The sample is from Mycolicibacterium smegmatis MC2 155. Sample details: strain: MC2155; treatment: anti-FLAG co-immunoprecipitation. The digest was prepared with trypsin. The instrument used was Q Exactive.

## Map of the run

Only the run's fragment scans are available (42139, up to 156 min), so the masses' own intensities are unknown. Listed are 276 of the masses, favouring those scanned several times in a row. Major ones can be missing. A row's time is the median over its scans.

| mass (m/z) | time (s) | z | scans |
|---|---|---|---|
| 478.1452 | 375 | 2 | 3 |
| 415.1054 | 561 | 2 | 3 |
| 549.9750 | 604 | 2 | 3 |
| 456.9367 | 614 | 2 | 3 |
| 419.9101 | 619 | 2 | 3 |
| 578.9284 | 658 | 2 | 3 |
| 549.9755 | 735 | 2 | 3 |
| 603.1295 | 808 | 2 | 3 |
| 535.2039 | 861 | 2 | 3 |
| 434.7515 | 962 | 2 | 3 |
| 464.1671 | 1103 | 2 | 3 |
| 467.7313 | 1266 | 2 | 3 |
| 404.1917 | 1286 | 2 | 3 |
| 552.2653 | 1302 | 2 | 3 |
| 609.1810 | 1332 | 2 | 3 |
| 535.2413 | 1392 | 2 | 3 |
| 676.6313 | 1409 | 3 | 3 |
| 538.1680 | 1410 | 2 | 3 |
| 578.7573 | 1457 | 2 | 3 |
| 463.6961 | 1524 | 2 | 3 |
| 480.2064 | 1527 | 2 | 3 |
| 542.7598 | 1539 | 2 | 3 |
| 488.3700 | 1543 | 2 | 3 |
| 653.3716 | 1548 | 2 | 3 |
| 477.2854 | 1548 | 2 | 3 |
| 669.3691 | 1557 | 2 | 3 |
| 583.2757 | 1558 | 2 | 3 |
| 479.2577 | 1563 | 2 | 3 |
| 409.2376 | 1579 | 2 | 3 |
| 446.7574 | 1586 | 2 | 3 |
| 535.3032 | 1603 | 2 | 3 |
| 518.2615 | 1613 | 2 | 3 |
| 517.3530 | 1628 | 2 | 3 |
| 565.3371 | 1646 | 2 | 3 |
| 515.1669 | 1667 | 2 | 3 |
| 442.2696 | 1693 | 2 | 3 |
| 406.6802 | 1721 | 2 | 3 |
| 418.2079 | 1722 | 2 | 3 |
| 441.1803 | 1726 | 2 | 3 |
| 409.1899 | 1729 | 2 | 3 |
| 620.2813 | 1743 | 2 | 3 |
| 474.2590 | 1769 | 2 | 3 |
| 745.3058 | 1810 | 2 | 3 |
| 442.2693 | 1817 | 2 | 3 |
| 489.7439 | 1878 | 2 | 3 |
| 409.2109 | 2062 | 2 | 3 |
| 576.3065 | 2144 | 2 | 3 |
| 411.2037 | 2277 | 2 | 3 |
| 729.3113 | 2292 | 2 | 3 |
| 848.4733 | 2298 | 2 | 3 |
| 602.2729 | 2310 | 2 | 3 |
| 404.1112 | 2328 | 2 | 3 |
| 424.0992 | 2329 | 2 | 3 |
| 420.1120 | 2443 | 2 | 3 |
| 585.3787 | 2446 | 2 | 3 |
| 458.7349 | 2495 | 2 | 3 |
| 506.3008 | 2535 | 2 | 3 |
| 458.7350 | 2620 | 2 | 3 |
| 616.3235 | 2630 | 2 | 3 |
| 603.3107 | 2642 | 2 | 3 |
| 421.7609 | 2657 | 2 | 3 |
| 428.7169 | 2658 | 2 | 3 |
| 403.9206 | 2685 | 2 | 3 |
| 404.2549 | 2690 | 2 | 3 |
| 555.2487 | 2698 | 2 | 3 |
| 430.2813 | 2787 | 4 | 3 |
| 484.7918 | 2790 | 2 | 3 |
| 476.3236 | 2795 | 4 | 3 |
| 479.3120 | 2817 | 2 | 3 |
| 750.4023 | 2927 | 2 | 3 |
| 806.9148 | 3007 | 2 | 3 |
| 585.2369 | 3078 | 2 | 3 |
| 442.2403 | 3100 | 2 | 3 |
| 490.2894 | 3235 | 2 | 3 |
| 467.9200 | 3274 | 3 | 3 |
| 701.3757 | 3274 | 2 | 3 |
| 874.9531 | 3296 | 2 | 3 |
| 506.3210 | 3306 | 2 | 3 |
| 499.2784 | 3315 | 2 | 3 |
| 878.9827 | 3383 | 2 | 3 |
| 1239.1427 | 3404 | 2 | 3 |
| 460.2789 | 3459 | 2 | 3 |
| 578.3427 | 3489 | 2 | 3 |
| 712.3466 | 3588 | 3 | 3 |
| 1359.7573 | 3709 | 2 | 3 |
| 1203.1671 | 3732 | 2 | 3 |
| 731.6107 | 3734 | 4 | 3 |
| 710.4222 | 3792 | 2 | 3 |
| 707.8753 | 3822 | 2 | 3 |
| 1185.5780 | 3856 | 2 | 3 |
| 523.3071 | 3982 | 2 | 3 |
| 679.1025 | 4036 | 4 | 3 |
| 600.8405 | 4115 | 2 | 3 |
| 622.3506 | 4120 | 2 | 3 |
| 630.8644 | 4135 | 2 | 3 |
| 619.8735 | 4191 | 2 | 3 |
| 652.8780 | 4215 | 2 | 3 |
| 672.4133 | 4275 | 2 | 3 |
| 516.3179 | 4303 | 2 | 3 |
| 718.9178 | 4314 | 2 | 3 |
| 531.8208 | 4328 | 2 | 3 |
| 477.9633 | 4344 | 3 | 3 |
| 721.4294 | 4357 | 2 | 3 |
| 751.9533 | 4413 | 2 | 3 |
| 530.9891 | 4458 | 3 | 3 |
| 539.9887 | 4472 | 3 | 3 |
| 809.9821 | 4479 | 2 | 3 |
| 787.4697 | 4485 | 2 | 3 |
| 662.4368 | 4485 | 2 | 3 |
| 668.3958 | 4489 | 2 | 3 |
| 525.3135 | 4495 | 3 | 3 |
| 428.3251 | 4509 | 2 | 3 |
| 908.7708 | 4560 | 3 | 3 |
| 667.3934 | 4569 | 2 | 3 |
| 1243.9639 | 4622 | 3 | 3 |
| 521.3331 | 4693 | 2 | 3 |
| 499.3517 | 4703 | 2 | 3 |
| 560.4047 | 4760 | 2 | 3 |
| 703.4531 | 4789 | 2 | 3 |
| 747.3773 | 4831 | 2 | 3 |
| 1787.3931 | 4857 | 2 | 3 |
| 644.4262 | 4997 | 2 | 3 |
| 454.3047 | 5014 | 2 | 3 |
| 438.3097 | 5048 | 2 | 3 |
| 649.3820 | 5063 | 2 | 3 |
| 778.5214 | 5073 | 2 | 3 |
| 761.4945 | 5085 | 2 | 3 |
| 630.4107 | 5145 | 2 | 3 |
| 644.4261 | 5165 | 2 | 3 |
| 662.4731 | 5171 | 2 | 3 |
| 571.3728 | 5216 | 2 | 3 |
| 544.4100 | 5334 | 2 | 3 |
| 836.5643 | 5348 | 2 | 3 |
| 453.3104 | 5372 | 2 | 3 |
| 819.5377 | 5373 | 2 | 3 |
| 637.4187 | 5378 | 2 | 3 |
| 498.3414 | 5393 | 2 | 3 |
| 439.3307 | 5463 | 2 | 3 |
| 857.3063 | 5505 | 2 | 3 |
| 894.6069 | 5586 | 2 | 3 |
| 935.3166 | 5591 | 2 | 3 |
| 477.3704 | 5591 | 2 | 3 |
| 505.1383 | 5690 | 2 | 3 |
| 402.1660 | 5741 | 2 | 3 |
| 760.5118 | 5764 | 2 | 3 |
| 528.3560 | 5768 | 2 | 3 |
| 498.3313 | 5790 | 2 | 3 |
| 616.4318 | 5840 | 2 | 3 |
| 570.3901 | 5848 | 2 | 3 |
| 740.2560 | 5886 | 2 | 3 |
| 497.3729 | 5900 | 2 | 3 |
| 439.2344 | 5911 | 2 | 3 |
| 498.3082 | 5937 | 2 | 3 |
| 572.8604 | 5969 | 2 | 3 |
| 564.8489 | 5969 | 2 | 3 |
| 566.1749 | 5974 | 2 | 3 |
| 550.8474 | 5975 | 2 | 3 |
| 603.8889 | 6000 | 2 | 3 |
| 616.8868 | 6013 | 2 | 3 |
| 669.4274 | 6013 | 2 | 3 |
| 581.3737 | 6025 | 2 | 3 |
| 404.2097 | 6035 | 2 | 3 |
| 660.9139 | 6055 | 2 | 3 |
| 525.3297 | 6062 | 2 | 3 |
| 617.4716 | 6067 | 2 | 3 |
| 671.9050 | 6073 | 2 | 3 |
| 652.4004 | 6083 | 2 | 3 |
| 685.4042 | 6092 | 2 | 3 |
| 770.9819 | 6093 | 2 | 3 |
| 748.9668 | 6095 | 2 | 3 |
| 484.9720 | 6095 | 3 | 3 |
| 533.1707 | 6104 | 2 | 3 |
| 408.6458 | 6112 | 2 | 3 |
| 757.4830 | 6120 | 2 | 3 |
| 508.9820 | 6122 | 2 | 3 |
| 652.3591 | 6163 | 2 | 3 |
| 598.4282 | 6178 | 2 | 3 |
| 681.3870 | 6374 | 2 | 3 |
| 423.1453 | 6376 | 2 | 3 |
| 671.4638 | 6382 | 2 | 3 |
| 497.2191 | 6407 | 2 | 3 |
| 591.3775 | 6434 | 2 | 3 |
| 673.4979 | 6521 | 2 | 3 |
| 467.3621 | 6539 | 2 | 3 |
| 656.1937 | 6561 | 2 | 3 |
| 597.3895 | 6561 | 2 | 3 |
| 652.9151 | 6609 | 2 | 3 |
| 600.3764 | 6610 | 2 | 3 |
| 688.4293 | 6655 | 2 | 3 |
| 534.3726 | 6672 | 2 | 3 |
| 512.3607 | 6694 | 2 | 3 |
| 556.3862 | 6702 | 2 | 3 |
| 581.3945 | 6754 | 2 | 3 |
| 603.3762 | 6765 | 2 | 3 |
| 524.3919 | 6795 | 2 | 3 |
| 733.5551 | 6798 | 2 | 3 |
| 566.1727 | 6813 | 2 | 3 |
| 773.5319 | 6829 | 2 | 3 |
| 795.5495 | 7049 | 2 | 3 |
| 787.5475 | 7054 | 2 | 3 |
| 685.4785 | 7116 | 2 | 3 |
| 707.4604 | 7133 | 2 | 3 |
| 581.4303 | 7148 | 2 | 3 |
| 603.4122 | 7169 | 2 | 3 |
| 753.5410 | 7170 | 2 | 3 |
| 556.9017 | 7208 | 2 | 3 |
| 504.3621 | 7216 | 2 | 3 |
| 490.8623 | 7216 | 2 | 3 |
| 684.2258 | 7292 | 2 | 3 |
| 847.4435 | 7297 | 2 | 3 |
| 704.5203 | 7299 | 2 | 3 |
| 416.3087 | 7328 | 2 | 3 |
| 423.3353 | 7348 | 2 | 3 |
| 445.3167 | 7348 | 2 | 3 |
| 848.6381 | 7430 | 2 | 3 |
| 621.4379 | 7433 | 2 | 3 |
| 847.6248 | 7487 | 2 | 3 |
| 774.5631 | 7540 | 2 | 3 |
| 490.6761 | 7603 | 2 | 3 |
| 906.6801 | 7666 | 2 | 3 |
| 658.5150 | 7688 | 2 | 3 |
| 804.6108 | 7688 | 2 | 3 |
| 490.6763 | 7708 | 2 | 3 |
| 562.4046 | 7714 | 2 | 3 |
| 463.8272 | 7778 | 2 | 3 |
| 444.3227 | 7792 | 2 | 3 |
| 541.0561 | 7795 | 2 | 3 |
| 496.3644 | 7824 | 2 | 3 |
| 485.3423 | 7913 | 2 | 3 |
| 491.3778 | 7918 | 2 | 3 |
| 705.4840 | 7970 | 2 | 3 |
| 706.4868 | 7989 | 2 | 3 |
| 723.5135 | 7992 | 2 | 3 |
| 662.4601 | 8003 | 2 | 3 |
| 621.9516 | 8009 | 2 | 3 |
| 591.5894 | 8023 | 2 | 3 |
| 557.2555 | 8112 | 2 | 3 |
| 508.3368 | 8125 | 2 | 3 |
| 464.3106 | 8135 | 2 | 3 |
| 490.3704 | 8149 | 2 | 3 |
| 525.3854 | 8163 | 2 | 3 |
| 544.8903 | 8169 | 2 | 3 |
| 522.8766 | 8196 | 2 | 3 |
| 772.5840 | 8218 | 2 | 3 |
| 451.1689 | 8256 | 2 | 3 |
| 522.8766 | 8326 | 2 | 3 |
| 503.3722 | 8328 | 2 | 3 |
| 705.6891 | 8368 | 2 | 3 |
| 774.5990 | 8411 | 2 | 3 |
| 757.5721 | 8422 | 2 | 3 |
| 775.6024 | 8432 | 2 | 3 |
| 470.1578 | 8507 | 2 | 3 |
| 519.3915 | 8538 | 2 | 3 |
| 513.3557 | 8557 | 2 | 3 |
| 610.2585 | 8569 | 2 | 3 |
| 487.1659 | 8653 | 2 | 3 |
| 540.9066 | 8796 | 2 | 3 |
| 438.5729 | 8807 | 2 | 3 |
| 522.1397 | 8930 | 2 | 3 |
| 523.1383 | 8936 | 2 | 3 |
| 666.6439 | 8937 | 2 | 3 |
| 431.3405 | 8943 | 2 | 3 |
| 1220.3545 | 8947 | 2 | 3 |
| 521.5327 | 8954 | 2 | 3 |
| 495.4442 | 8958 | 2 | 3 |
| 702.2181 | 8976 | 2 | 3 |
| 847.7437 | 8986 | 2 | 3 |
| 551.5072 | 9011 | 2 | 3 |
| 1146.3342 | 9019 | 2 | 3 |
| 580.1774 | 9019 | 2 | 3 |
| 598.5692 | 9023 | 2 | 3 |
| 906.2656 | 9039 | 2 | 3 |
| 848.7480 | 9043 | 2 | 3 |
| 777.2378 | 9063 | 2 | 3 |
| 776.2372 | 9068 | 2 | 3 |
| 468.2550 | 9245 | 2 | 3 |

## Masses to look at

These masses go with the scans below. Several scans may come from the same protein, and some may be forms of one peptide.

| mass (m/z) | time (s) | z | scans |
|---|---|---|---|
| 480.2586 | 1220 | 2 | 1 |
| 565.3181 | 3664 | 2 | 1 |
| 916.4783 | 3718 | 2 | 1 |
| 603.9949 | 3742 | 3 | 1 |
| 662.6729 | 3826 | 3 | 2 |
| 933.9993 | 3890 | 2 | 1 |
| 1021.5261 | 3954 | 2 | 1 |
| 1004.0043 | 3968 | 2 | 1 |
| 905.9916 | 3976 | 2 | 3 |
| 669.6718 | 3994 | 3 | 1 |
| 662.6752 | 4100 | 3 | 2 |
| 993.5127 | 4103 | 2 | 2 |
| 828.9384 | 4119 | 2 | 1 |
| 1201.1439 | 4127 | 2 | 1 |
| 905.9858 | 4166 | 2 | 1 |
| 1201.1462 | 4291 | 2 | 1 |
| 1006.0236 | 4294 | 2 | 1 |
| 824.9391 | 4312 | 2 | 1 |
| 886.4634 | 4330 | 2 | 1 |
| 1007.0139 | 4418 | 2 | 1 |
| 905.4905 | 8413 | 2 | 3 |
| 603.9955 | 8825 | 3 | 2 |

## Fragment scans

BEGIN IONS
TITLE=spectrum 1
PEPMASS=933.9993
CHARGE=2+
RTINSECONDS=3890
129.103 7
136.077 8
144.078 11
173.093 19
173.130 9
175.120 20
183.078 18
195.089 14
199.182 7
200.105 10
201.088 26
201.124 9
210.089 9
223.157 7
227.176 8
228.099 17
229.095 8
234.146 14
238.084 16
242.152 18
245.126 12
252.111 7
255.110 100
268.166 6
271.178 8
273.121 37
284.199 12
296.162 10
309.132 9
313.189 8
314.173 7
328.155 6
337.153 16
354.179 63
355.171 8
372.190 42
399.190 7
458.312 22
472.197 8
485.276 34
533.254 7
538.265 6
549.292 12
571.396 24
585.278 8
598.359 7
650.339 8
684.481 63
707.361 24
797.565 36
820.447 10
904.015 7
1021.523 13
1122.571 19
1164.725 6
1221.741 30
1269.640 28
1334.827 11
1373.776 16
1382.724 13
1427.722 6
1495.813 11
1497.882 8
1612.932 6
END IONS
What each peak is: 234.146 = y2, 549.292 = y5, 650.339 = y6, 707.361 = y7, 820.447 = y8, 1021.523 = y10, 1122.571 = y11, 1269.640 = y12, 1382.724 = y13, 1495.813 = y14, 273.121 = b2, 372.190 = b3, 485.276 = b4, 598.359 = b5, 129.103 = y1-H2O, 255.110 = b2-H2O, 354.179 = b3-H2O, 144.078 = a1, 245.126 = a2, 173.130 = int(TV-CO), 199.182 = int(LI-CO), 201.124 = int(TV), 227.176 = int(LI)
Best hit: [Carbamidomethyl]-NTVLIFTSNLGTSDISK
Chance of being right: 0.75
Source protein: ATP-dependent Clp protease ATP-binding subunit ClpC1 (clpC1, A0R574), if the peptide is right

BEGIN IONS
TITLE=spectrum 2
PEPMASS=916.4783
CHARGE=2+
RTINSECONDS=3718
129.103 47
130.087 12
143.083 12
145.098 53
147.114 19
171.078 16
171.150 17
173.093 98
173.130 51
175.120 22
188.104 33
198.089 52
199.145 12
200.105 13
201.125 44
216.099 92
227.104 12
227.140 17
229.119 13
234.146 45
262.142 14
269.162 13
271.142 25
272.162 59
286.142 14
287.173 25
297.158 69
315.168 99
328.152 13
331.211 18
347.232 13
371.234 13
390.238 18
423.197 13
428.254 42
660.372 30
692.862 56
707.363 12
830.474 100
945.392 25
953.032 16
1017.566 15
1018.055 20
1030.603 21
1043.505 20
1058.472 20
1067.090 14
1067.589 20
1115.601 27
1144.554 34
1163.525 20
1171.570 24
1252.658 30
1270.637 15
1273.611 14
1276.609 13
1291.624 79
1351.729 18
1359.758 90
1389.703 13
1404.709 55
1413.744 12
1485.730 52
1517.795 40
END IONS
What each peak is: 147.114 = y1, 234.146 = y2, 347.232 = y3, 1043.505 = y10, 1144.554 = y11, 1291.624 = y12, 1404.709 = y13, 1517.795 = y14, 216.099 = b2, 315.168 = b3, 428.254 = b4, 1485.730 = b14, 129.103 = y1-H2O, 130.087 = y1-NH3, 1273.611 = y12-H2O, 198.089 = b2-H2O, 297.158 = b3-H2O, 188.104 = a2, 287.173 = a3, 272.162 = int(LGT)
Best hit: NTVLIFTSNLGTSDISK plus a sodium ion in place of a proton (+21.982 Da), site not determined
Chance of being right: 0.90
Source protein: ATP-dependent Clp protease ATP-binding subunit ClpC1 (clpC1, A0R574)

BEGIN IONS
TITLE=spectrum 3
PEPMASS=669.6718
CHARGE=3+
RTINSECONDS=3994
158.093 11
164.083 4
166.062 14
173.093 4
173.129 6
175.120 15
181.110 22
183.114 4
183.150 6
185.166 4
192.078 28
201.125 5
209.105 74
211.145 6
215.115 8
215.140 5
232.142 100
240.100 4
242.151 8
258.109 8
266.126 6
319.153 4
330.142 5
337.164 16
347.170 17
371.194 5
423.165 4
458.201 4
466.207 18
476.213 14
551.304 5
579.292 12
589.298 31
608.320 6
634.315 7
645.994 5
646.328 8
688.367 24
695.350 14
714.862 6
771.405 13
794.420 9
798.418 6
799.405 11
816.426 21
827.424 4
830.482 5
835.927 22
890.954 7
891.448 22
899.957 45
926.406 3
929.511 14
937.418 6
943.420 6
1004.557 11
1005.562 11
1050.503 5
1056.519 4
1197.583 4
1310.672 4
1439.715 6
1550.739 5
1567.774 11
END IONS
What each peak is: nothing assigned
Best hit: no reliable match

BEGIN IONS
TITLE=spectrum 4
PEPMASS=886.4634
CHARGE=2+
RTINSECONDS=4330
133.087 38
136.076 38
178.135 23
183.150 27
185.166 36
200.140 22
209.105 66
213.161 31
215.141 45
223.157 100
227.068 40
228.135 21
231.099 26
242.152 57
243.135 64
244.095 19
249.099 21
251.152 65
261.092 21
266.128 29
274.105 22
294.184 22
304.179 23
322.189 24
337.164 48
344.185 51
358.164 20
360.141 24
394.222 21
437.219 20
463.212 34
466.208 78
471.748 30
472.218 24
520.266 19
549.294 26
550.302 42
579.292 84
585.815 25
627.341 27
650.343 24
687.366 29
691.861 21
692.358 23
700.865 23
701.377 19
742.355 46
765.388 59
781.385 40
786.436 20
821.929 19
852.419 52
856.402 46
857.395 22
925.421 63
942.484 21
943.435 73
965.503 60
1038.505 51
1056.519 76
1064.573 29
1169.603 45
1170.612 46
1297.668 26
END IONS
What each peak is: 209.105 = b2, 337.164 = b3, 466.208 = b4, 579.292 = b5, 742.355 = b6, 856.402 = b7, 943.435 = b8, 472.218 = b8(2+), 1056.519 = b9, 1169.603 = b10, 1297.668 = b11, 358.164 = y3-H2O, 925.421 = b8-H2O, 463.212 = b8-H2O(2+), 1038.505 = b9-H2O, 136.076 = immonium Y, 1170.612 = b10+i
Best hit: AHQEIYNSLLQVLED
Chance of being right: 0.90
Source protein: ATP-dependent Clp protease ATP-binding subunit ClpC1 (clpC1, A0R574)

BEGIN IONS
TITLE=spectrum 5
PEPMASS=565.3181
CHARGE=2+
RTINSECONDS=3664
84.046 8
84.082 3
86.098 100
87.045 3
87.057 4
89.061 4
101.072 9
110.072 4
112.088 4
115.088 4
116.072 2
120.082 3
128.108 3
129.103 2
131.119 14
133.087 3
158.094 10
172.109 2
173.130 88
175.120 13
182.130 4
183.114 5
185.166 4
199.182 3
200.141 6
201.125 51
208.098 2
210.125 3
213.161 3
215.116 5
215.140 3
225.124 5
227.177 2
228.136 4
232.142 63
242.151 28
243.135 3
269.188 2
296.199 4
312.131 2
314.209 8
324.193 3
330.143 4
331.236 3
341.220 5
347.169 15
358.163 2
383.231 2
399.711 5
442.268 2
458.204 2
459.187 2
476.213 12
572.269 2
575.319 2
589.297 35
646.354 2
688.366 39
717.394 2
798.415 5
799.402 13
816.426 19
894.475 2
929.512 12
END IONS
What each peak is: 175.120 = y1, 232.142 = y2, 347.169 = y3, 476.213 = y4, 589.297 = y5, 688.366 = y6, 816.426 = y7, 929.512 = y8, 201.125 = b2, 314.209 = b3, 442.268 = b4, 158.094 = y1-NH3, 215.116 = y2-NH3, 330.143 = y3-NH3, 458.204 = y4-H2O, 459.187 = y4-NH3, 572.269 = y5-NH3, 798.415 = y7-H2O, 799.402 = y7-NH3, 399.711 = y7-H2O(2+), 183.114 = b2-H2O, 296.199 = b3-H2O, 173.130 = a2, 185.166 = int(VL-CO), 199.182 = int(LL-CO), 200.141 = int(QV-CO), 213.161 = int(VL), 215.140 = int(LE-CO), 225.124 = int(LE-H2O), 227.177 = int(LL), 228.136 = int(QV), 242.151 = int(LQ), 243.135 = int(LE), 341.220 = int(LQV), 358.163 = int(LED), 84.046 = immonium E-H2O, 86.098 = immonium L/I, 101.072 = immonium Q, 112.088 = immonium R-NH3
Best hit: SLLQVLEDGR
Chance of being right: 0.99
Source protein: ATP-dependent Clp protease ATP-binding subunit ClpC1 (clpC1, A0R574)

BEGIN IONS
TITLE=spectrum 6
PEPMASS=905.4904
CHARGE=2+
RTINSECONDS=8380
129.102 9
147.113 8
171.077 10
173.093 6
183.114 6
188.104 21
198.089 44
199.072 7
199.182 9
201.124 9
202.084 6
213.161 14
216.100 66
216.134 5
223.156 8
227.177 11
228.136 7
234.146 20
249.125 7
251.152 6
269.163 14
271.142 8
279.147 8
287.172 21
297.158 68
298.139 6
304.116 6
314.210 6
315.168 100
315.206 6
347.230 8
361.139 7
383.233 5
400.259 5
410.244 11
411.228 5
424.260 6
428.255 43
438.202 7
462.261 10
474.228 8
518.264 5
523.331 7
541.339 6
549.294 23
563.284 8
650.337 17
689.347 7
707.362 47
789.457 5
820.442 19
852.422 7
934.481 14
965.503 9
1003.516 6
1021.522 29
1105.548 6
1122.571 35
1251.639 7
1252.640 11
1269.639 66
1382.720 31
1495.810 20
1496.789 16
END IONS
Compared with scan 2, the neutral mass is about 21.98 Da lighter. Recurring here: that scan's b2, b3, b4, y1, y2 and y3. Shifted by that mass: that scan's y10 to 1021.522, y11 to 1122.571, y12 to 1269.639, y13 to 1382.720, y14 to 1495.810.
What each peak is: 147.113 = y1, 234.146 = y2, 347.230 = y3, 462.261 = y4, 549.294 = y5, 650.337 = y6, 707.362 = y7, 820.442 = y8, 934.481 = y9, 1021.522 = y10, 1122.571 = y11, 1269.639 = y12, 1382.720 = y13, 1495.810 = y14, 216.100 = b2, 315.168 = b3, 428.255 = b4, 541.339 = b5, 789.457 = b7, 129.102 = y1-H2O, 216.134 = y2-H2O, 689.347 = y7-H2O, 1003.516 = y10-H2O, 1105.548 = y11-NH3, 1251.639 = y12-H2O, 198.089 = b2-H2O, 199.072 = b2-NH3, 297.158 = b3-H2O, 298.139 = b3-NH3, 410.244 = b4-H2O, 411.228 = b4-NH3, 523.331 = b5-H2O, 188.104 = a2, 287.172 = a3, 400.259 = a4, 183.114 = int(TV-H2O), 199.182 = int(LI-CO), 201.124 = int(TV), 202.084 = int(SN), 213.161 = int(VL), 227.177 = int(LI), 228.136 = int(NL), 249.125 = int(FT), 304.116 = int(TSD), 314.210 = int(TVL), 361.139 = int(GTSD)
Best hit: NTVLIFTSNLGTSDISK
Chance of being right: 0.99
Source protein: ATP-dependent Clp protease ATP-binding subunit ClpC1 (clpC1, A0R574)

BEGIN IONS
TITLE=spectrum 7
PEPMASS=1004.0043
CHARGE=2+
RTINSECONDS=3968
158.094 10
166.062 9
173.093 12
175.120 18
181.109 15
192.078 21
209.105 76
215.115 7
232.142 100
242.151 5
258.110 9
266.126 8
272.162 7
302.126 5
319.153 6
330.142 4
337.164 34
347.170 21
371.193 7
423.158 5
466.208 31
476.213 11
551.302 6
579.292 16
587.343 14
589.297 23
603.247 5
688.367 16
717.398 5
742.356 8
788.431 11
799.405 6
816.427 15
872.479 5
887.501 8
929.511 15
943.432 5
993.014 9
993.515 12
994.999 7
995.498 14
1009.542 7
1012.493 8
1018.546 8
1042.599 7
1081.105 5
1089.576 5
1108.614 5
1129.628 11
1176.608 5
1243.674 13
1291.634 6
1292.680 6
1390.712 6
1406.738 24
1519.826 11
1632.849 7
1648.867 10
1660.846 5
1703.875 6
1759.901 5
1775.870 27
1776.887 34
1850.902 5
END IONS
Relative to scan 5, the neutral mass is about 877.37 Da heavier. Recurring here: scan 5's y1, y2, y3, y4, y5, y6, y7 and y8.
What each peak is: 175.120 = y1, 232.142 = y2, 347.170 = y3, 476.213 = y4, 589.297 = y5, 688.367 = y6, 816.427 = y7, 929.511 = y8, 1042.599 = y9, 1129.628 = y10, 1243.674 = y11, 1406.738 = y12, 1519.826 = y13, 209.105 = b2, 337.164 = b3, 1660.846 = b14, 1775.870 = b15, 158.094 = y1-NH3, 215.115 = y2-NH3, 330.142 = y3-NH3, 799.405 = y7-NH3, 319.153 = b3-H2O, 181.109 = a2, 1632.849 = a14, 994.999 = p-H2O(2+), 995.498 = p-NH3(2+), 242.151 = int(LQ), 266.126 = int(HQ), 1776.887 = b15+i
Best hit: AHQEIYNSLLQVLEDGR with a sodium ion in place of a proton (+21.982 Da); the site is not settled
Chance of being right: 0.90
Source protein: ATP-dependent Clp protease ATP-binding subunit ClpC1 (clpC1, A0R574)

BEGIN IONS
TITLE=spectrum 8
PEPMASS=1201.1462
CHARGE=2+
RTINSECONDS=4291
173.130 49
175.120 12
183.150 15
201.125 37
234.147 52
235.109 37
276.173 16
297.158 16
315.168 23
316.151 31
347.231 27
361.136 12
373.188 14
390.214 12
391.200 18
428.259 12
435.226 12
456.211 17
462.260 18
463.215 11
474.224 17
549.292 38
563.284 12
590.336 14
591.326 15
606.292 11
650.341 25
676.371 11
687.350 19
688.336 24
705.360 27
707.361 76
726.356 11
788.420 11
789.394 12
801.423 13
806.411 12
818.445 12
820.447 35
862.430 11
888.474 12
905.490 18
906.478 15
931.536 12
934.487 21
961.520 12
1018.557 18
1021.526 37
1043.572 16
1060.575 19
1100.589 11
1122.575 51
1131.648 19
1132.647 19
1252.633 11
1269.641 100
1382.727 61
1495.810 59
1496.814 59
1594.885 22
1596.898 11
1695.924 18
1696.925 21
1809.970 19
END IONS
What each peak is: 234.147 = y2, 347.231 = y3, 462.260 = y4, 549.292 = y5, 650.341 = y6, 707.361 = y7, 820.447 = y8, 934.487 = y9, 1021.526 = y10, 1122.575 = y11, 1269.641 = y12, 1382.727 = y13, 1495.810 = y14, 1594.885 = y15, 1695.924 = y16, 1809.970 = y17, 1100.589 = y20(2+), 201.125 = b2, 316.151 = b3, 463.215 = b4, 591.326 = b5, 705.360 = b6, 806.411 = b7, 905.490 = b8, 1018.557 = b9, 1131.648 = b10, 687.350 = b6-H2O, 688.336 = b6-NH3, 789.394 = b7-NH3, 173.130 = a2, 435.226 = a4, 276.173 = int(FK), 297.158 = int(NTV-H2O), 315.168 = int(NTV), 361.136 = int(GTSD), 390.214 = int(FKN), 391.200 = int(DFK), 1132.647 = b10+i, 1496.814 = y14+i, 1696.925 = y16+i
Best hit: TVDFKNTVLIFTSNLGTSDISK isolated at M+1
Chance of being right: 0.99
Source protein: ATP-dependent Clp protease ATP-binding subunit ClpC1 (clpC1, A0R574)

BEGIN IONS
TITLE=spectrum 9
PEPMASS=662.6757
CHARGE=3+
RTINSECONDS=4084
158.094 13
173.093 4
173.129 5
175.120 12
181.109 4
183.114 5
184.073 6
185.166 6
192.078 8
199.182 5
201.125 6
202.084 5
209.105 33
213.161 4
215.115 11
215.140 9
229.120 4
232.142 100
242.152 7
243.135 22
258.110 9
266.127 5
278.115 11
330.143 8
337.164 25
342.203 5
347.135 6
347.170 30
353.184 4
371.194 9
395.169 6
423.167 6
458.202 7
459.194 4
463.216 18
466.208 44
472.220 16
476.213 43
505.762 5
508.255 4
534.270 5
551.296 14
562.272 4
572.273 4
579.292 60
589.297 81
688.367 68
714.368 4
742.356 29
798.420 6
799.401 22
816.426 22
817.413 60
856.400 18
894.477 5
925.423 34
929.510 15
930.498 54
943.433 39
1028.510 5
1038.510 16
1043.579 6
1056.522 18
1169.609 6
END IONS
Against scan 7, this peptide measures about 20.99 Da lighter. The peaks in common include that scan's b2, b3, y1, y2, y3, y4, y5 and y6.
What each peak is: 175.120 = y1, 232.142 = y2, 347.170 = y3, 476.213 = y4, 589.297 = y5, 688.367 = y6, 817.413 = y7, 930.498 = y8, 1043.579 = y9, 209.105 = b2, 337.164 = b3, 466.208 = b4, 579.292 = b5, 742.356 = b6, 856.400 = b7, 943.433 = b8, 472.220 = b8(2+), 1056.522 = b9, 1169.609 = b10, 158.094 = y1-NH3, 215.115 = y2-NH3, 330.143 = y3-NH3, 458.202 = y4-H2O, 572.273 = y5-NH3, 799.401 = y7-H2O, 816.426 = y14-H2O(2+), 925.423 = b8-H2O, 463.216 = b8-H2O(2+), 1038.510 = b9-H2O, 181.109 = a2, 551.296 = a5, 173.129 = int(SL-CO), 183.114 = int(SL-H2O), 184.073 = int(NS-H2O), 185.166 = int(VL-CO), 201.125 = int(SL), 202.084 = int(NS), 213.161 = int(VL), 215.140 = int(EI-CO), 229.120 = int(Q[Deamidated]V), 243.135 = int(EI), 258.110 = int(QE), 266.127 = int(HQ), 278.115 = int(YN), 342.203 = int(LQ[Deamidated]V), 353.184 = int(QEI-H2O), 371.194 = int(QEI), 395.169 = int(HQE), 508.255 = int(HQEI)
Best hit: AHQEIYNSLLQ[Deamidated]VLEDGR
Chance of being right: 0.80
Competing matches: AHQEIYNSLLQVLEDGR isolated at M+1, 0.20
Source protein: ATP-dependent Clp protease ATP-binding subunit ClpC1 (clpC1, A0R574)

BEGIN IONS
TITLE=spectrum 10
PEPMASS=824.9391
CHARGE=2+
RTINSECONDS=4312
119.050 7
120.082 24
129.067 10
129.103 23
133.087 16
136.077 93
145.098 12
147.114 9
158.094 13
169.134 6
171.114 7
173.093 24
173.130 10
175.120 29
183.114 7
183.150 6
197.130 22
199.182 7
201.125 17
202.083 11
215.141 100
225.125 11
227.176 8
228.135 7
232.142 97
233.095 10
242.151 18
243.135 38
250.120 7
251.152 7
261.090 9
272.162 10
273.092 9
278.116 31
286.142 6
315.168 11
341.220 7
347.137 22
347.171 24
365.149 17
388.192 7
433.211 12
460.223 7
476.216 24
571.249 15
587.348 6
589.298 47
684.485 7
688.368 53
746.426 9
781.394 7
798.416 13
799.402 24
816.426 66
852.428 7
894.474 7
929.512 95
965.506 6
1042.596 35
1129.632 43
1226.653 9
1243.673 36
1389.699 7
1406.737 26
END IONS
Against scan 5, this peptide measures about 519.24 Da heavier. The peaks in common include that scan's y1, y2, y3, y4, y5, y6, y7 and y8.
What each peak is: 175.120 = y1, 232.142 = y2, 347.171 = y3, 476.216 = y4, 589.298 = y5, 688.368 = y6, 816.426 = y7, 929.512 = y8, 1042.596 = y9, 1129.632 = y10, 1243.673 = y11, 1406.737 = y12, 243.135 = b2, 158.094 = y1-NH3, 798.416 = y7-H2O, 799.402 = y7-NH3, 1226.653 = y11-NH3, 1389.699 = y12-NH3, 225.125 = b2-H2O, 388.192 = b3-H2O, 215.141 = a2, 173.130 = int(SL-CO), 183.114 = int(SL-H2O), 199.182 = int(LL-CO), 201.125 = int(SL), 202.083 = int(NS), 227.176 = int(LL), 228.135 = int(QV), 242.151 = int(LQ), 250.120 = int(YN-CO), 278.116 = int(YN), 315.168 = int(NSL), 341.220 = int(LQV), 347.137 = int(YNS-H2O), 365.149 = int(YNS), 136.077 = immonium Y
Best hit: EIYNSLLQVLEDGR
Chance of being right: 0.99
Source protein: ATP-dependent Clp protease ATP-binding subunit ClpC1 (clpC1, A0R574)

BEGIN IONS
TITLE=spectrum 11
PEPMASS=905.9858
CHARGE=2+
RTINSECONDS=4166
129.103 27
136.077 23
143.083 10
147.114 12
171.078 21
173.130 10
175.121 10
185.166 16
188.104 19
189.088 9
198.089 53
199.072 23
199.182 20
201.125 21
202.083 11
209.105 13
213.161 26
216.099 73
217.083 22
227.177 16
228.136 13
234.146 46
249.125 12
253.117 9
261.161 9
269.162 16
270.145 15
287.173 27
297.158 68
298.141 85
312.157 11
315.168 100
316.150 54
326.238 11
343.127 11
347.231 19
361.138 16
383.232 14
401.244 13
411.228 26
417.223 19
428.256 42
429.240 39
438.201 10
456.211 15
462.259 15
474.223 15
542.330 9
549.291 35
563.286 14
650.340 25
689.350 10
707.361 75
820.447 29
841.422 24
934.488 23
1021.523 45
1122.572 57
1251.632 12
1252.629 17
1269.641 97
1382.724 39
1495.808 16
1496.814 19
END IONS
What each peak is: 147.114 = y1, 234.146 = y2, 347.231 = y3, 462.259 = y4, 549.291 = y5, 650.340 = y6, 707.361 = y7, 820.447 = y8, 934.488 = y9, 1021.523 = y10, 1122.572 = y11, 1269.641 = y12, 1382.724 = y13, 1495.808 = y14, 216.099 = b2, 315.168 = b3, 428.256 = b4, 129.103 = y1-H2O, 689.350 = y7-H2O, 1251.632 = y12-H2O, 198.089 = b2-H2O, 199.072 = b2-NH3, 297.158 = b3-H2O, 298.141 = b3-NH3, 411.228 = b4-NH3, 188.104 = a2, 287.173 = a3, 171.078 = int(TS-H2O), 173.130 = int(TV-CO), 185.166 = int(VL-CO), 189.088 = int(TS), 199.182 = int(LI-CO), 201.125 = int(TV), 202.083 = int(SN), 213.161 = int(VL), 227.177 = int(LI), 228.136 = int(NL), 249.125 = int(FT), 261.161 = int(IF), 361.138 = int(GTSD), 1252.629 = y12-H2O+i, 1496.814 = y14+i
Best hit: NTVLIFTSNLGTSDISK isolated at M+1
Chance of being right: 0.90
Source protein: ATP-dependent Clp protease ATP-binding subunit ClpC1 (clpC1, A0R574)

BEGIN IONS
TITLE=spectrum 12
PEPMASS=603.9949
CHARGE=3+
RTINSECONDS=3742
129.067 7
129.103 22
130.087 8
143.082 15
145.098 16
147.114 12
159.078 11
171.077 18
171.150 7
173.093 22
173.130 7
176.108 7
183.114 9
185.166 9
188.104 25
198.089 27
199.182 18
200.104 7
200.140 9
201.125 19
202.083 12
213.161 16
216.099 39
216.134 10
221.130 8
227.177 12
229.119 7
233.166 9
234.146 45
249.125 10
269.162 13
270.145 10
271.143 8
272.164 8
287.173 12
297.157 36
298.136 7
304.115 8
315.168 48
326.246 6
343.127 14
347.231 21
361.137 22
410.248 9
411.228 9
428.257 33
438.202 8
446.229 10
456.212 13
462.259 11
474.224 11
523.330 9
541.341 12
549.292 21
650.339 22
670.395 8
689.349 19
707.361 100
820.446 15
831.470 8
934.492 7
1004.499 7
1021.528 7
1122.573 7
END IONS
Same neutral mass as scan 6, in a different charge state, but 77 min earlier. Recurring here: that scan's y4, y5, y6, y7, y8, y9, y10 and y11.
What each peak is: 147.114 = y1, 234.146 = y2, 347.231 = y3, 462.259 = y4, 549.292 = y5, 650.339 = y6, 707.361 = y7, 820.446 = y8, 934.492 = y9, 1021.528 = y10, 1122.573 = y11, 216.099 = b2, 315.168 = b3, 428.257 = b4, 541.341 = b5, 129.103 = y1-H2O, 130.087 = y1-NH3, 216.134 = y2-H2O, 689.349 = y7-H2O, 1004.499 = y10-NH3, 198.089 = b2-H2O, 297.157 = b3-H2O, 411.228 = b4-NH3, 523.330 = b5-H2O, 670.395 = b6-H2O, 188.104 = a2, 287.173 = a3, 159.078 = int(GT), 173.130 = int(TV-CO), 183.114 = int(TV-H2O), 185.166 = int(VL-CO), 199.182 = int(LI-CO), 201.125 = int(TV), 202.083 = int(SN), 213.161 = int(VL), 221.130 = int(FT-CO), 227.177 = int(LI), 229.119 = int(DI), 249.125 = int(FT), 272.164 = int(LGT), 304.115 = int(TSD), 326.246 = int(VLI), 361.137 = int(GTSD)
Best hit: NTVLIFTSNLGTSDISK
Chance of being right: 0.99
Source protein: ATP-dependent Clp protease ATP-binding subunit ClpC1 (clpC1, A0R574)

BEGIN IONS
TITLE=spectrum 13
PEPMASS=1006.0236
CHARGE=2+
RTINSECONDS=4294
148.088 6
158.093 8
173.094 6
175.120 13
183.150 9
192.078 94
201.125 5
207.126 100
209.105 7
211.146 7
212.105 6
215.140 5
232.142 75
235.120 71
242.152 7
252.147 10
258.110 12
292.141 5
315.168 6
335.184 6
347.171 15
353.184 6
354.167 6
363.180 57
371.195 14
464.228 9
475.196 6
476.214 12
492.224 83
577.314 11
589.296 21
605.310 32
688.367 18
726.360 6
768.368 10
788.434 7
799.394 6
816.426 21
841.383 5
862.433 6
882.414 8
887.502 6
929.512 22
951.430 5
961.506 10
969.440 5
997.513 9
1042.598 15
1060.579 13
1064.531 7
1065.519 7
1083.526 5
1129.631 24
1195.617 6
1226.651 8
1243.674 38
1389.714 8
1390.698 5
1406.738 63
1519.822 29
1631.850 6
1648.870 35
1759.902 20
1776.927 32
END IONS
Relative to scan 7, the neutral mass is about 4.04 Da heavier. The peaks in common include scan 7's y6, y7, y8, y9, y10, y11, y12 and y13.
What each peak is: 175.120 = y1, 232.142 = y2, 347.171 = y3, 476.214 = y4, 589.296 = y5, 688.367 = y6, 816.426 = y7, 929.512 = y8, 1042.598 = y9, 1129.631 = y10, 1243.674 = y11, 1406.738 = y12, 1519.822 = y13, 1648.870 = y14, 1776.927 = y15, 235.120 = b2, 363.180 = b3, 492.224 = b4, 605.310 = b5, 768.368 = b6, 882.414 = b7, 1195.617 = b10, 158.093 = y1-NH3, 799.394 = y7-NH3, 1226.651 = y11-NH3, 1389.714 = y12-NH3, 1631.850 = y14-NH3, 1759.902 = y15-NH3, 475.196 = b4-NH3, 951.430 = b8-H2O, 1064.531 = b9-H2O, 207.126 = a2, 335.184 = a3, 464.228 = a4, 577.314 = a5, 997.513 = p-NH3(2+), 201.125 = int(SL), 242.152 = int(LQ), 258.110 = int(QE), 315.168 = int(NSL), 353.184 = int(QEI-H2O), 371.195 = int(QEI)
Best hit: [Delta:H(2)C(2)]-AHQEIYNSLLQVLEDGR
Chance of being right: 0.90
Source protein: ATP-dependent Clp protease ATP-binding subunit ClpC1 (clpC1, A0R574)

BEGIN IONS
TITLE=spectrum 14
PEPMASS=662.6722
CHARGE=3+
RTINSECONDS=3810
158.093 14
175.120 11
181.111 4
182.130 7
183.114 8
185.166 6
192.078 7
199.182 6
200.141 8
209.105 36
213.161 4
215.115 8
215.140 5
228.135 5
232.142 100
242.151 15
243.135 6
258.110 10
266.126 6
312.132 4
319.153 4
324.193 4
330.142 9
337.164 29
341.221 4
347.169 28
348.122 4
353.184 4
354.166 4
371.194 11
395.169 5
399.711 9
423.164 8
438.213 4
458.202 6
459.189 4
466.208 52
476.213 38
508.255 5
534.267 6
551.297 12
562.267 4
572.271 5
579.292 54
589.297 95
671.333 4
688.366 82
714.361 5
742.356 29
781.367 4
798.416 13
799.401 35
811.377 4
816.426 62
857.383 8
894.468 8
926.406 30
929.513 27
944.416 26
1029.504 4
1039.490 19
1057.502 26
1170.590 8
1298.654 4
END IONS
Against scan 7, this peptide measures about 21.00 Da lighter. Recurring here: scan 7's y1, y2, y3, y4, y5, y6, y7 and y8.
What each peak is: 175.120 = y1, 232.142 = y2, 347.169 = y3, 476.213 = y4, 589.297 = y5, 688.366 = y6, 816.426 = y7, 929.513 = y8, 209.105 = b2, 337.164 = b3, 466.208 = b4, 579.292 = b5, 742.356 = b6, 857.383 = b7, 944.416 = b8, 1057.502 = b9, 1170.590 = b10, 1298.654 = b11, 158.093 = y1-NH3, 215.115 = y2-NH3, 330.142 = y3-NH3, 458.202 = y4-H2O, 459.189 = y4-NH3, 572.271 = y5-NH3, 798.416 = y7-H2O, 799.401 = y7-NH3, 399.711 = y7-H2O(2+), 319.153 = b3-H2O, 562.267 = b5-NH3, 926.406 = b8-H2O, 1039.490 = b9-H2O, 181.111 = a2, 438.213 = a4, 551.297 = a5, 714.361 = a6, 1029.504 = a9, 185.166 = int(VL-CO), 200.141 = int(QV-CO), 213.161 = int(VL), 215.140 = int(EI-CO), 228.135 = int(QV), 242.151 = int(LQ), 243.135 = int(EI), 258.110 = int(QE), 266.126 = int(HQ), 341.221 = int(LQV), 353.184 = int(QEI-H2O), 371.194 = int(QEI), 395.169 = int(HQE), 508.255 = int(HQEI)
Best hit: AHQEIYN[Deamidated]SLLQVLEDGR
Chance of being right: 0.99
Source protein: ATP-dependent Clp protease ATP-binding subunit ClpC1 (clpC1, A0R574)

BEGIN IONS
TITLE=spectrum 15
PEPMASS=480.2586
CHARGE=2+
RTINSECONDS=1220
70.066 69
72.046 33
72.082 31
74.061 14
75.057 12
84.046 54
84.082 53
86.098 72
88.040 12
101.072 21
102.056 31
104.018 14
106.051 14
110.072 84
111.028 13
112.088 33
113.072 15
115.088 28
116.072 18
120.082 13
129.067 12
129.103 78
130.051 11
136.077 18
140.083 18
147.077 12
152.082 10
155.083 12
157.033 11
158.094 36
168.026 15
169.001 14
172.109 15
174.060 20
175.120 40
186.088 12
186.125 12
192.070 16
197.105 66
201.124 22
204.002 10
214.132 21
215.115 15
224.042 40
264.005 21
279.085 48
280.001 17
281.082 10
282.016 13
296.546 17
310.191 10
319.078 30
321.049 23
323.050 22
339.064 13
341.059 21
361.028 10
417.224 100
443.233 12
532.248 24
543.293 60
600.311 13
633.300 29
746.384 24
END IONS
What each peak is: 175.120 = y1, 417.224 = y4, 532.248 = y5, 633.300 = y6, 746.384 = y7, 214.132 = b2, 543.293 = b5, 600.311 = b6, 158.094 = y1-NH3, 215.115 = y2-NH3, 443.233 = y8-NH3(2+), 197.105 = b2-NH3, 310.191 = b3-NH3, 74.061 = immonium T, 84.046 = immonium Q-NH3, 86.098 = immonium L/I, 88.040 = immonium D, 101.072 = immonium Q, 112.088 = immonium R-NH3
Best hit: GRLTDGQGR
Chance of being right: 0.99
Source protein: ATP-dependent Clp protease ATP-binding subunit ClpC1 (clpC1, A0R574)

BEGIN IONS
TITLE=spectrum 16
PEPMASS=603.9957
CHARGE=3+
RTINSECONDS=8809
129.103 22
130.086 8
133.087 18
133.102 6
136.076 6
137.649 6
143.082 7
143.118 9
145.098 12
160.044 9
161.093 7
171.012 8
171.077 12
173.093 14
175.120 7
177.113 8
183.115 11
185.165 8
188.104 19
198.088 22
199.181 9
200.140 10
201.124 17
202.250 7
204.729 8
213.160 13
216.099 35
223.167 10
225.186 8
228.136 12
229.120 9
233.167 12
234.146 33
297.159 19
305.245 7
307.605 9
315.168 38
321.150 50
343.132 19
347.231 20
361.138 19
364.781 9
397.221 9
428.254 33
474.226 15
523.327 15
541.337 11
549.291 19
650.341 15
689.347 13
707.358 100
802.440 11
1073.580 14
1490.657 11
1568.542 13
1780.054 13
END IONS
The same neutral mass as scan 6, in a different charge state, but 7 min later. The peaks in common include that scan's b3, b4, b5, y2, y3, y5, y6 and y7.
What each peak is: 234.146 = y2, 347.231 = y3, 549.291 = y5, 650.341 = y6, 707.358 = y7, 216.099 = b2, 315.168 = b3, 428.254 = b4, 541.337 = b5, 129.103 = y1-H2O, 130.086 = y1-NH3, 689.347 = y7-H2O, 802.440 = y8-H2O, 198.088 = b2-H2O, 297.159 = b3-H2O, 523.327 = b5-H2O, 188.104 = a2, 183.115 = int(TV-H2O), 185.165 = int(VL-CO), 200.140 = int(NL-CO), 201.124 = int(TV), 213.160 = int(VL), 228.136 = int(NL), 229.120 = int(DI), 361.138 = int(GTSD)
Best hit: NTVLIFTSNLGTSDISK
Chance of being right: 0.99
Source protein: ATP-dependent Clp protease ATP-binding subunit ClpC1 (clpC1, A0R574)

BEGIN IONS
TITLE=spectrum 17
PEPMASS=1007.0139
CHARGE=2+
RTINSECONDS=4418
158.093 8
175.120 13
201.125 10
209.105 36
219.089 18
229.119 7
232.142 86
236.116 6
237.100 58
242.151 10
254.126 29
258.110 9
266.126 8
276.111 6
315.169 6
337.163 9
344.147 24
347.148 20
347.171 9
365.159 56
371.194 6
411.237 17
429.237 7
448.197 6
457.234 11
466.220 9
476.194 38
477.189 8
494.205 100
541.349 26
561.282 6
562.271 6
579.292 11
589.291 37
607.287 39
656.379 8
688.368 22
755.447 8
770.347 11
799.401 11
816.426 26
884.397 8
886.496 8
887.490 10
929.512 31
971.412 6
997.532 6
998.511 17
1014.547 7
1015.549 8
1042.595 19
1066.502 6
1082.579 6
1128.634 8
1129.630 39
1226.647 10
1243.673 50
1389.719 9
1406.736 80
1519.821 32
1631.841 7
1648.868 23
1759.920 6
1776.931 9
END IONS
Relative to scan 13, this peptide measures about 1.98 Da heavier. Recurring here: that scan's y8, y9, y10, y11, y12, y13, y14 and y15. Shifted by that mass: that scan's b2 to 237.100, b3 to 365.159, b4 to 494.205, b5 to 607.287, b6 to 770.347.
What each peak is: 175.120 = y1, 232.142 = y2, 347.171 = y3, 688.368 = y6, 816.426 = y7, 929.512 = y8, 1042.595 = y9, 1129.630 = y10, 1243.673 = y11, 1406.736 = y12, 1519.821 = y13, 1648.868 = y14, 1776.931 = y15, 237.100 = b2, 365.159 = b3, 494.205 = b4, 607.287 = b5, 770.347 = b6, 884.397 = b7, 158.093 = y1-NH3, 799.401 = y7-NH3, 1226.647 = y11-NH3, 1389.719 = y12-NH3, 1631.841 = y14-NH3, 219.089 = b2-H2O, 347.148 = b3-H2O, 476.194 = b4-H2O, 1066.502 = b9-H2O, 209.105 = a2, 337.163 = a3, 579.292 = a5, 201.125 = int(SL), 242.151 = int(LQ), 258.110 = int(QE), 266.126 = int(HQ), 315.169 = int(NSL), 371.194 = int(QEI), 457.234 = int(VLED)
Best hit: [Formyl]-AHQEIYNSLLQVLEDGR
Chance of being right: 0.90
Source protein: ATP-dependent Clp protease ATP-binding subunit ClpC1 (clpC1, A0R574)

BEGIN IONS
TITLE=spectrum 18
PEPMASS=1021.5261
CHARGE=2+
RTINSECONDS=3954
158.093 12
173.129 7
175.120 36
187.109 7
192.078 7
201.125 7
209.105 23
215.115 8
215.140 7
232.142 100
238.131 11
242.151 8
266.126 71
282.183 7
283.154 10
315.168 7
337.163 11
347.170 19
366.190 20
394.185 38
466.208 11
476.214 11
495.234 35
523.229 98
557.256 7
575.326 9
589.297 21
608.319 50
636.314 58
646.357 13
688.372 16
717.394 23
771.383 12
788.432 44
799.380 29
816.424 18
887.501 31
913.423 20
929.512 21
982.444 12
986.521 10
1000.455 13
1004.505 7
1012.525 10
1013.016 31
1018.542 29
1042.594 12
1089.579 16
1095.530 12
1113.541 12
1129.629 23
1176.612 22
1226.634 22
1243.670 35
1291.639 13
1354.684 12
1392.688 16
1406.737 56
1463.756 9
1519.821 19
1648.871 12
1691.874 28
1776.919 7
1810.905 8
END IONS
Compared with scan 17, this peptide measures about 29.02 Da heavier. Shared peaks include that scan's y8, y9, y10, y11, y12, y13, y14 and y15. Moved by the same mass: that scan's b2 to 266.126, b3 to 394.185, b4 to 523.229, b5 to 636.314, b6 to 799.380.
What each peak is: 175.120 = y1, 232.142 = y2, 347.170 = y3, 476.214 = y4, 589.297 = y5, 688.372 = y6, 816.424 = y7, 929.512 = y8, 1042.594 = y9, 1129.629 = y10, 1243.670 = y11, 1406.737 = y12, 1519.821 = y13, 1648.871 = y14, 1776.919 = y15, 266.126 = b2, 394.185 = b3, 523.229 = b4, 636.314 = b5, 799.380 = b6, 913.423 = b7, 1000.455 = b8, 1113.541 = b9, 1226.634 = b10, 1354.684 = b11, 1810.905 = b15, 158.093 = y1-NH3, 215.115 = y2-NH3, 982.444 = b8-H2O, 1095.530 = b9-H2O, 238.131 = a2, 366.190 = a3, 495.234 = a4, 608.319 = a5, 771.383 = a6, 1012.525 = p-H2O(2+), 1013.016 = p-NH3(2+), 173.129 = int(SL-CO), 201.125 = int(SL), 242.151 = int(LQ), 315.168 = int(NSL)
Best hit: [Carbamidomethyl]-AHQEIYNSLLQVLEDGR
Chance of being right: 0.75
Source protein: ATP-dependent Clp protease ATP-binding subunit ClpC1 (clpC1, A0R574), if the peptide is right

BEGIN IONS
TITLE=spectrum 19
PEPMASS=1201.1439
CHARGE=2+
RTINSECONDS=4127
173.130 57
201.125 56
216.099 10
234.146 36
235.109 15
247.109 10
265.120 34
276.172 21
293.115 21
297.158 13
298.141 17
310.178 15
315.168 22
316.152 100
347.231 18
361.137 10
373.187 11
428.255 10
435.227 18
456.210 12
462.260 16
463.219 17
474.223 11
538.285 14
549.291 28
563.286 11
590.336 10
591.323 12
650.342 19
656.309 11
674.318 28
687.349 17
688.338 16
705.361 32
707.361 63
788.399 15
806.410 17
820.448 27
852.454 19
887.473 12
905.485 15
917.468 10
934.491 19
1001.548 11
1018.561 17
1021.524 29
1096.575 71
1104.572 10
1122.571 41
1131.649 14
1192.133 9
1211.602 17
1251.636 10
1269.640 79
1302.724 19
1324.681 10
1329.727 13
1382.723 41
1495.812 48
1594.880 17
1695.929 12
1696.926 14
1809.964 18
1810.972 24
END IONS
What each peak is: 234.146 = y2, 347.231 = y3, 462.260 = y4, 549.291 = y5, 650.342 = y6, 707.361 = y7, 820.448 = y8, 934.491 = y9, 1021.524 = y10, 1122.571 = y11, 1269.640 = y12, 1382.723 = y13, 1495.812 = y14, 1594.880 = y15, 1695.929 = y16, 1809.964 = y17, 201.125 = b2, 316.152 = b3, 463.219 = b4, 591.323 = b5, 705.361 = b6, 806.410 = b7, 905.485 = b8, 1018.561 = b9, 1131.649 = b10, 917.468 = y9-NH3, 1251.636 = y12-H2O, 298.141 = b3-H2O, 687.349 = b6-H2O, 688.338 = b6-NH3, 788.399 = b7-H2O, 887.473 = b8-H2O, 173.130 = a2, 435.227 = a4, 1192.133 = p-NH3(2+), 216.099 = int(NT), 276.172 = int(FK), 297.158 = int(NTV-H2O), 315.168 = int(NTV), 361.137 = int(GTSD), 428.255 = int(NTVL), 1696.926 = y16+i, 1810.972 = y17+i
Best hit: TVDFKNTVLIFTSNLGTSDISK isolated at M+1
Chance of being right: 0.99
Source protein: ATP-dependent Clp protease ATP-binding subunit ClpC1 (clpC1, A0R574)

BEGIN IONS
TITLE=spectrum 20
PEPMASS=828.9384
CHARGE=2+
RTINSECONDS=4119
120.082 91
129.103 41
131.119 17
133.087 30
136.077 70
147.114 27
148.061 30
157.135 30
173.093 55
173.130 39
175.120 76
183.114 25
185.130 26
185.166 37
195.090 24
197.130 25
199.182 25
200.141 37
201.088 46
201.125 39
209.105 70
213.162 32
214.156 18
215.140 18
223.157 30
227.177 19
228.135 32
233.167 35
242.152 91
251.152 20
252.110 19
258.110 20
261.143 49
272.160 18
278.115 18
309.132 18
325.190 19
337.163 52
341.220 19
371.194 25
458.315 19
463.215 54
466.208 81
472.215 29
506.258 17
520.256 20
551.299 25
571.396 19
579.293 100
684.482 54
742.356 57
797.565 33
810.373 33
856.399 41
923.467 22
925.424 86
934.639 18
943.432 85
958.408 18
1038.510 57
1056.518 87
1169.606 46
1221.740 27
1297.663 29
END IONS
Relative to scan 4, the neutral mass is about 115.05 Da lighter. Recurring here: that scan's b5, b6, b7, b8, b8(2+), b9, b10 and b11.
What each peak is: 148.061 = y1, 261.143 = y2, 209.105 = b2, 337.163 = b3, 466.208 = b4, 579.293 = b5, 742.356 = b6, 856.399 = b7, 943.432 = b8, 472.215 = b8(2+), 1056.518 = b9, 1169.606 = b10, 1297.663 = b11, 925.424 = b8-H2O, 463.215 = b8-H2O(2+), 1038.510 = b9-H2O, 551.299 = a5, 173.130 = int(SL-CO), 183.114 = int(SL-H2O), 185.166 = int(VL-CO), 199.182 = int(LL-CO), 200.141 = int(QV-CO), 201.125 = int(SL), 213.162 = int(VL), 214.156 = int(LQ-CO), 227.177 = int(LL), 228.135 = int(QV), 242.152 = int(LQ), 258.110 = int(QE), 278.115 = int(YN), 341.220 = int(LQV), 371.194 = int(QEI), 136.077 = immonium Y
Best hit: AHQEIYNSLLQVLE
Chance of being right: 0.99
Source protein: ATP-dependent Clp protease ATP-binding subunit ClpC1 (clpC1, A0R574)

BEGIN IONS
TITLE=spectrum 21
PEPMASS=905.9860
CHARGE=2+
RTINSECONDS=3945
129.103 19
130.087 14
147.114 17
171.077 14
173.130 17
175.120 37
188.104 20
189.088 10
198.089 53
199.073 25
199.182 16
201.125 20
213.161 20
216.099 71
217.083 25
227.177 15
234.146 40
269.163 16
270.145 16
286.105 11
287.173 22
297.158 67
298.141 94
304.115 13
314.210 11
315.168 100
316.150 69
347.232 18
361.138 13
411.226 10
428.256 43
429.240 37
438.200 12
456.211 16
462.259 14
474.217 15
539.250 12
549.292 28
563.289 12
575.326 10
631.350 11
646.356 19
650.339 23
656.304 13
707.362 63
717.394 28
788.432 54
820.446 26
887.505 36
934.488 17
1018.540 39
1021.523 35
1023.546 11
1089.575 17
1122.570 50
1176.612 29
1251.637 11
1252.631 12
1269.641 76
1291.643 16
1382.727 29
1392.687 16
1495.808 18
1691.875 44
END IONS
What each peak is: 147.114 = y1, 234.146 = y2, 347.232 = y3, 462.259 = y4, 549.292 = y5, 650.339 = y6, 707.362 = y7, 820.446 = y8, 934.488 = y9, 1021.523 = y10, 1122.570 = y11, 1269.641 = y12, 1382.727 = y13, 1495.808 = y14, 216.099 = b2, 315.168 = b3, 428.256 = b4, 129.103 = y1-H2O, 130.087 = y1-NH3, 1251.637 = y12-H2O, 198.089 = b2-H2O, 199.073 = b2-NH3, 297.158 = b3-H2O, 298.141 = b3-NH3, 411.226 = b4-NH3, 188.104 = a2, 287.173 = a3, 171.077 = int(TS-H2O), 173.130 = int(TV-CO), 189.088 = int(TS), 199.182 = int(LI-CO), 201.125 = int(TV), 213.161 = int(VL), 227.177 = int(LI), 286.105 = int(TSD-H2O), 304.115 = int(TSD), 314.210 = int(TVL), 316.150 = int(SDI), 361.138 = int(GTSD), 1252.631 = y12-H2O+i
Best hit: NTVLIFTSNLGTSDISK isolated at M+1
Chance of being right: 0.90
Source protein: ATP-dependent Clp protease ATP-binding subunit ClpC1 (clpC1, A0R574)

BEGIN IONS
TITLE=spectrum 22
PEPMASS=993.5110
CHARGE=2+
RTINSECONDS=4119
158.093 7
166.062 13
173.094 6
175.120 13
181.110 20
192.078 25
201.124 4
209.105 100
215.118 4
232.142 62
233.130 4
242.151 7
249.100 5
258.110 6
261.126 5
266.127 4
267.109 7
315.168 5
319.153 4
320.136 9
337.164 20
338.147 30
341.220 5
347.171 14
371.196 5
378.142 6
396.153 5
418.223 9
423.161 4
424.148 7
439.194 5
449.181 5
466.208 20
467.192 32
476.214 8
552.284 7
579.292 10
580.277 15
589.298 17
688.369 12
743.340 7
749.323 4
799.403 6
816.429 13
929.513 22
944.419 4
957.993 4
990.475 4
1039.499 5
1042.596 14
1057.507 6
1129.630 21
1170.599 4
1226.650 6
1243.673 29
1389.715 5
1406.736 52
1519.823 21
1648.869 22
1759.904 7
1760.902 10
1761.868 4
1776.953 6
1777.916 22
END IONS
Same neutral mass as scan 14, at another charge, but 5 min later. A modification may sit on another residue here, which would move the fragments between the two sites. Recurring here: scan 14's y1, y2, y3, y4, y5, y6, y7 and y8.
What each peak is: 175.120 = y1, 232.142 = y2, 347.171 = y3, 476.214 = y4, 589.298 = y5, 688.369 = y6, 816.429 = y7, 929.513 = y8, 1042.596 = y9, 1129.630 = y10, 1243.673 = y11, 1406.736 = y12, 1519.823 = y13, 1648.869 = y14, 1777.916 = y15, 957.993 = y16(2+), 209.105 = b2, 338.147 = b3, 467.192 = b4, 580.277 = b5, 743.340 = b6, 944.419 = b8, 1057.507 = b9, 1170.599 = b10, 158.093 = y1-NH3, 215.118 = y2-NH3, 799.403 = y7-NH3, 1226.650 = y11-NH3, 1389.715 = y12-NH3, 1759.904 = y15-H2O, 320.136 = b3-H2O, 449.181 = b4-H2O, 1039.499 = b9-H2O, 181.110 = a2, 439.194 = a4, 552.284 = a5, 201.124 = int(SL), 242.151 = int(LQ), 267.109 = int(HQ[Deamidated]), 315.168 = int(NSL), 341.220 = int(LQV), 378.142 = int(HQ[Deamidated]E-H2O), 396.153 = int(HQ[Deamidated]E), 1760.902 = y15-H2O+i
Best hit: AHQ[Deamidated]EIYNSLLQVLEDGR
Chance of being right: 0.99
Source protein: ATP-dependent Clp protease ATP-binding subunit ClpC1 (clpC1, A0R574)

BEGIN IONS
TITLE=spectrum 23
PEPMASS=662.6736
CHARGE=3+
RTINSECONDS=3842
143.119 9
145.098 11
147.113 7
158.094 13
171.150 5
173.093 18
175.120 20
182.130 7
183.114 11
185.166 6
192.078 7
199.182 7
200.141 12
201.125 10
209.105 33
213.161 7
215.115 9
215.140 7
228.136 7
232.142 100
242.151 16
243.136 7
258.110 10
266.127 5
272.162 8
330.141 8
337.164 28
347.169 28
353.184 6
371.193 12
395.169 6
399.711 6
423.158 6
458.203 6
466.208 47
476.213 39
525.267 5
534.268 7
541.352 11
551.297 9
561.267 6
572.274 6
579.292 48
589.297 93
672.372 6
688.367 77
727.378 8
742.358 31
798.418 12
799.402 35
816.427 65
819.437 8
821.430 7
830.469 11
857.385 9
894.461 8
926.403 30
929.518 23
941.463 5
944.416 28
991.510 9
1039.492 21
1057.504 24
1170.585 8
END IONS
The same precursor as scan 14. Shared peaks include that scan's y1, y2, y3, y4, y5, y6, y7 and y8.
What each peak is: 175.120 = y1, 232.142 = y2, 347.169 = y3, 476.213 = y4, 589.297 = y5, 688.367 = y6, 816.427 = y7, 929.518 = y8, 209.105 = b2, 337.164 = b3, 466.208 = b4, 579.292 = b5, 742.358 = b6, 857.385 = b7, 944.416 = b8, 1057.504 = b9, 1170.585 = b10, 158.094 = y1-NH3, 215.115 = y2-NH3, 330.141 = y3-NH3, 458.203 = y4-H2O, 572.274 = y5-NH3, 798.418 = y7-H2O, 799.402 = y7-NH3, 399.711 = y7-H2O(2+), 926.403 = b8-H2O, 1039.492 = b9-H2O, 551.297 = a5, 183.114 = int(SL-H2O), 185.166 = int(VL-CO), 200.141 = int(QV-CO), 201.125 = int(SL), 213.161 = int(VL), 215.140 = int(EI-CO), 228.136 = int(QV), 242.151 = int(LQ), 243.136 = int(EI), 258.110 = int(QE), 266.127 = int(HQ), 353.184 = int(QEI-H2O), 371.193 = int(QEI), 395.169 = int(HQE)
Best hit: AHQEIYN[Deamidated]SLLQVLEDGR
Chance of being right: 0.99
Source protein: ATP-dependent Clp protease ATP-binding subunit ClpC1 (clpC1, A0R574)

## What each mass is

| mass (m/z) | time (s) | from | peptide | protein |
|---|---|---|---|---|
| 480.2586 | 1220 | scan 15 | GRLTDGQGR | clpC1 |
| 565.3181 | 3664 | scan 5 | SLLQVLEDGR | clpC1 |
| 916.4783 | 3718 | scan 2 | NTVLIFTSNLGTSDISK and a sodium ion in place of a proton (+21.982 Da), position not fixed by the fragments | clpC1 |
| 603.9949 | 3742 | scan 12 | NTVLIFTSNLGTSDISK | clpC1 |
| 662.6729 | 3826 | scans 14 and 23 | AHQEIYN[Deamidated]SLLQVLEDGR | clpC1 |
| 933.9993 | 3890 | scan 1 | [Carbamidomethyl]-NTVLIFTSNLGTSDISK (uncertain) | clpC1, if the peptide is right |
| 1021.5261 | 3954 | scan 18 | [Carbamidomethyl]-AHQEIYNSLLQVLEDGR (uncertain) | clpC1, if the peptide is right |
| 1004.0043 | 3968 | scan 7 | AHQEIYNSLLQVLEDGR plus a sodium ion in place of a proton (+21.982 Da), site not determined | clpC1 |
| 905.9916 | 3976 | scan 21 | NTVLIFTSNLGTSDISK isolated at M+1 | clpC1 |
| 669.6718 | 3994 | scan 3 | not assigned | - |
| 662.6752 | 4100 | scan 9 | AHQEIYNSLLQ[Deamidated]VLEDGR (uncertain) | clpC1 |
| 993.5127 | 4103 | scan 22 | AHQ[Deamidated]EIYNSLLQVLEDGR | clpC1 |
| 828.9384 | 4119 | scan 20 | AHQEIYNSLLQVLE | clpC1 |
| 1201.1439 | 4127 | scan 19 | TVDFKNTVLIFTSNLGTSDISK isolated at M+1 | clpC1 |
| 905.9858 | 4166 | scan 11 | NTVLIFTSNLGTSDISK isolated at M+1 | clpC1 |
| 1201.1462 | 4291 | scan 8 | TVDFKNTVLIFTSNLGTSDISK isolated at M+1 | clpC1 |
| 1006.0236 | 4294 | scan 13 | [Delta:H(2)C(2)]-AHQEIYNSLLQVLEDGR | clpC1 |
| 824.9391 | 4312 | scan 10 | EIYNSLLQVLEDGR | clpC1 |
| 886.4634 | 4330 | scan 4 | AHQEIYNSLLQVLED | clpC1 |
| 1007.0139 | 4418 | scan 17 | [Formyl]-AHQEIYNSLLQVLEDGR | clpC1 |
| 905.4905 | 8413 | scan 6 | NTVLIFTSNLGTSDISK | clpC1 |
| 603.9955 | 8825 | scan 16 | NTVLIFTSNLGTSDISK | clpC1 |

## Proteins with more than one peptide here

- Scans 2, 4, 5, 6, 7, 8, 9, 10, 11, 12, 13, 14, 15, 16, 17, 19, 20, 21, 22 and 23: 8 peptides of ATP-dependent Clp protease ATP-binding subunit ClpC1 (clpC1, A0R574). These scans cover residues 630-675 of its 848 residues. Scans 1 and 18 may belong here too.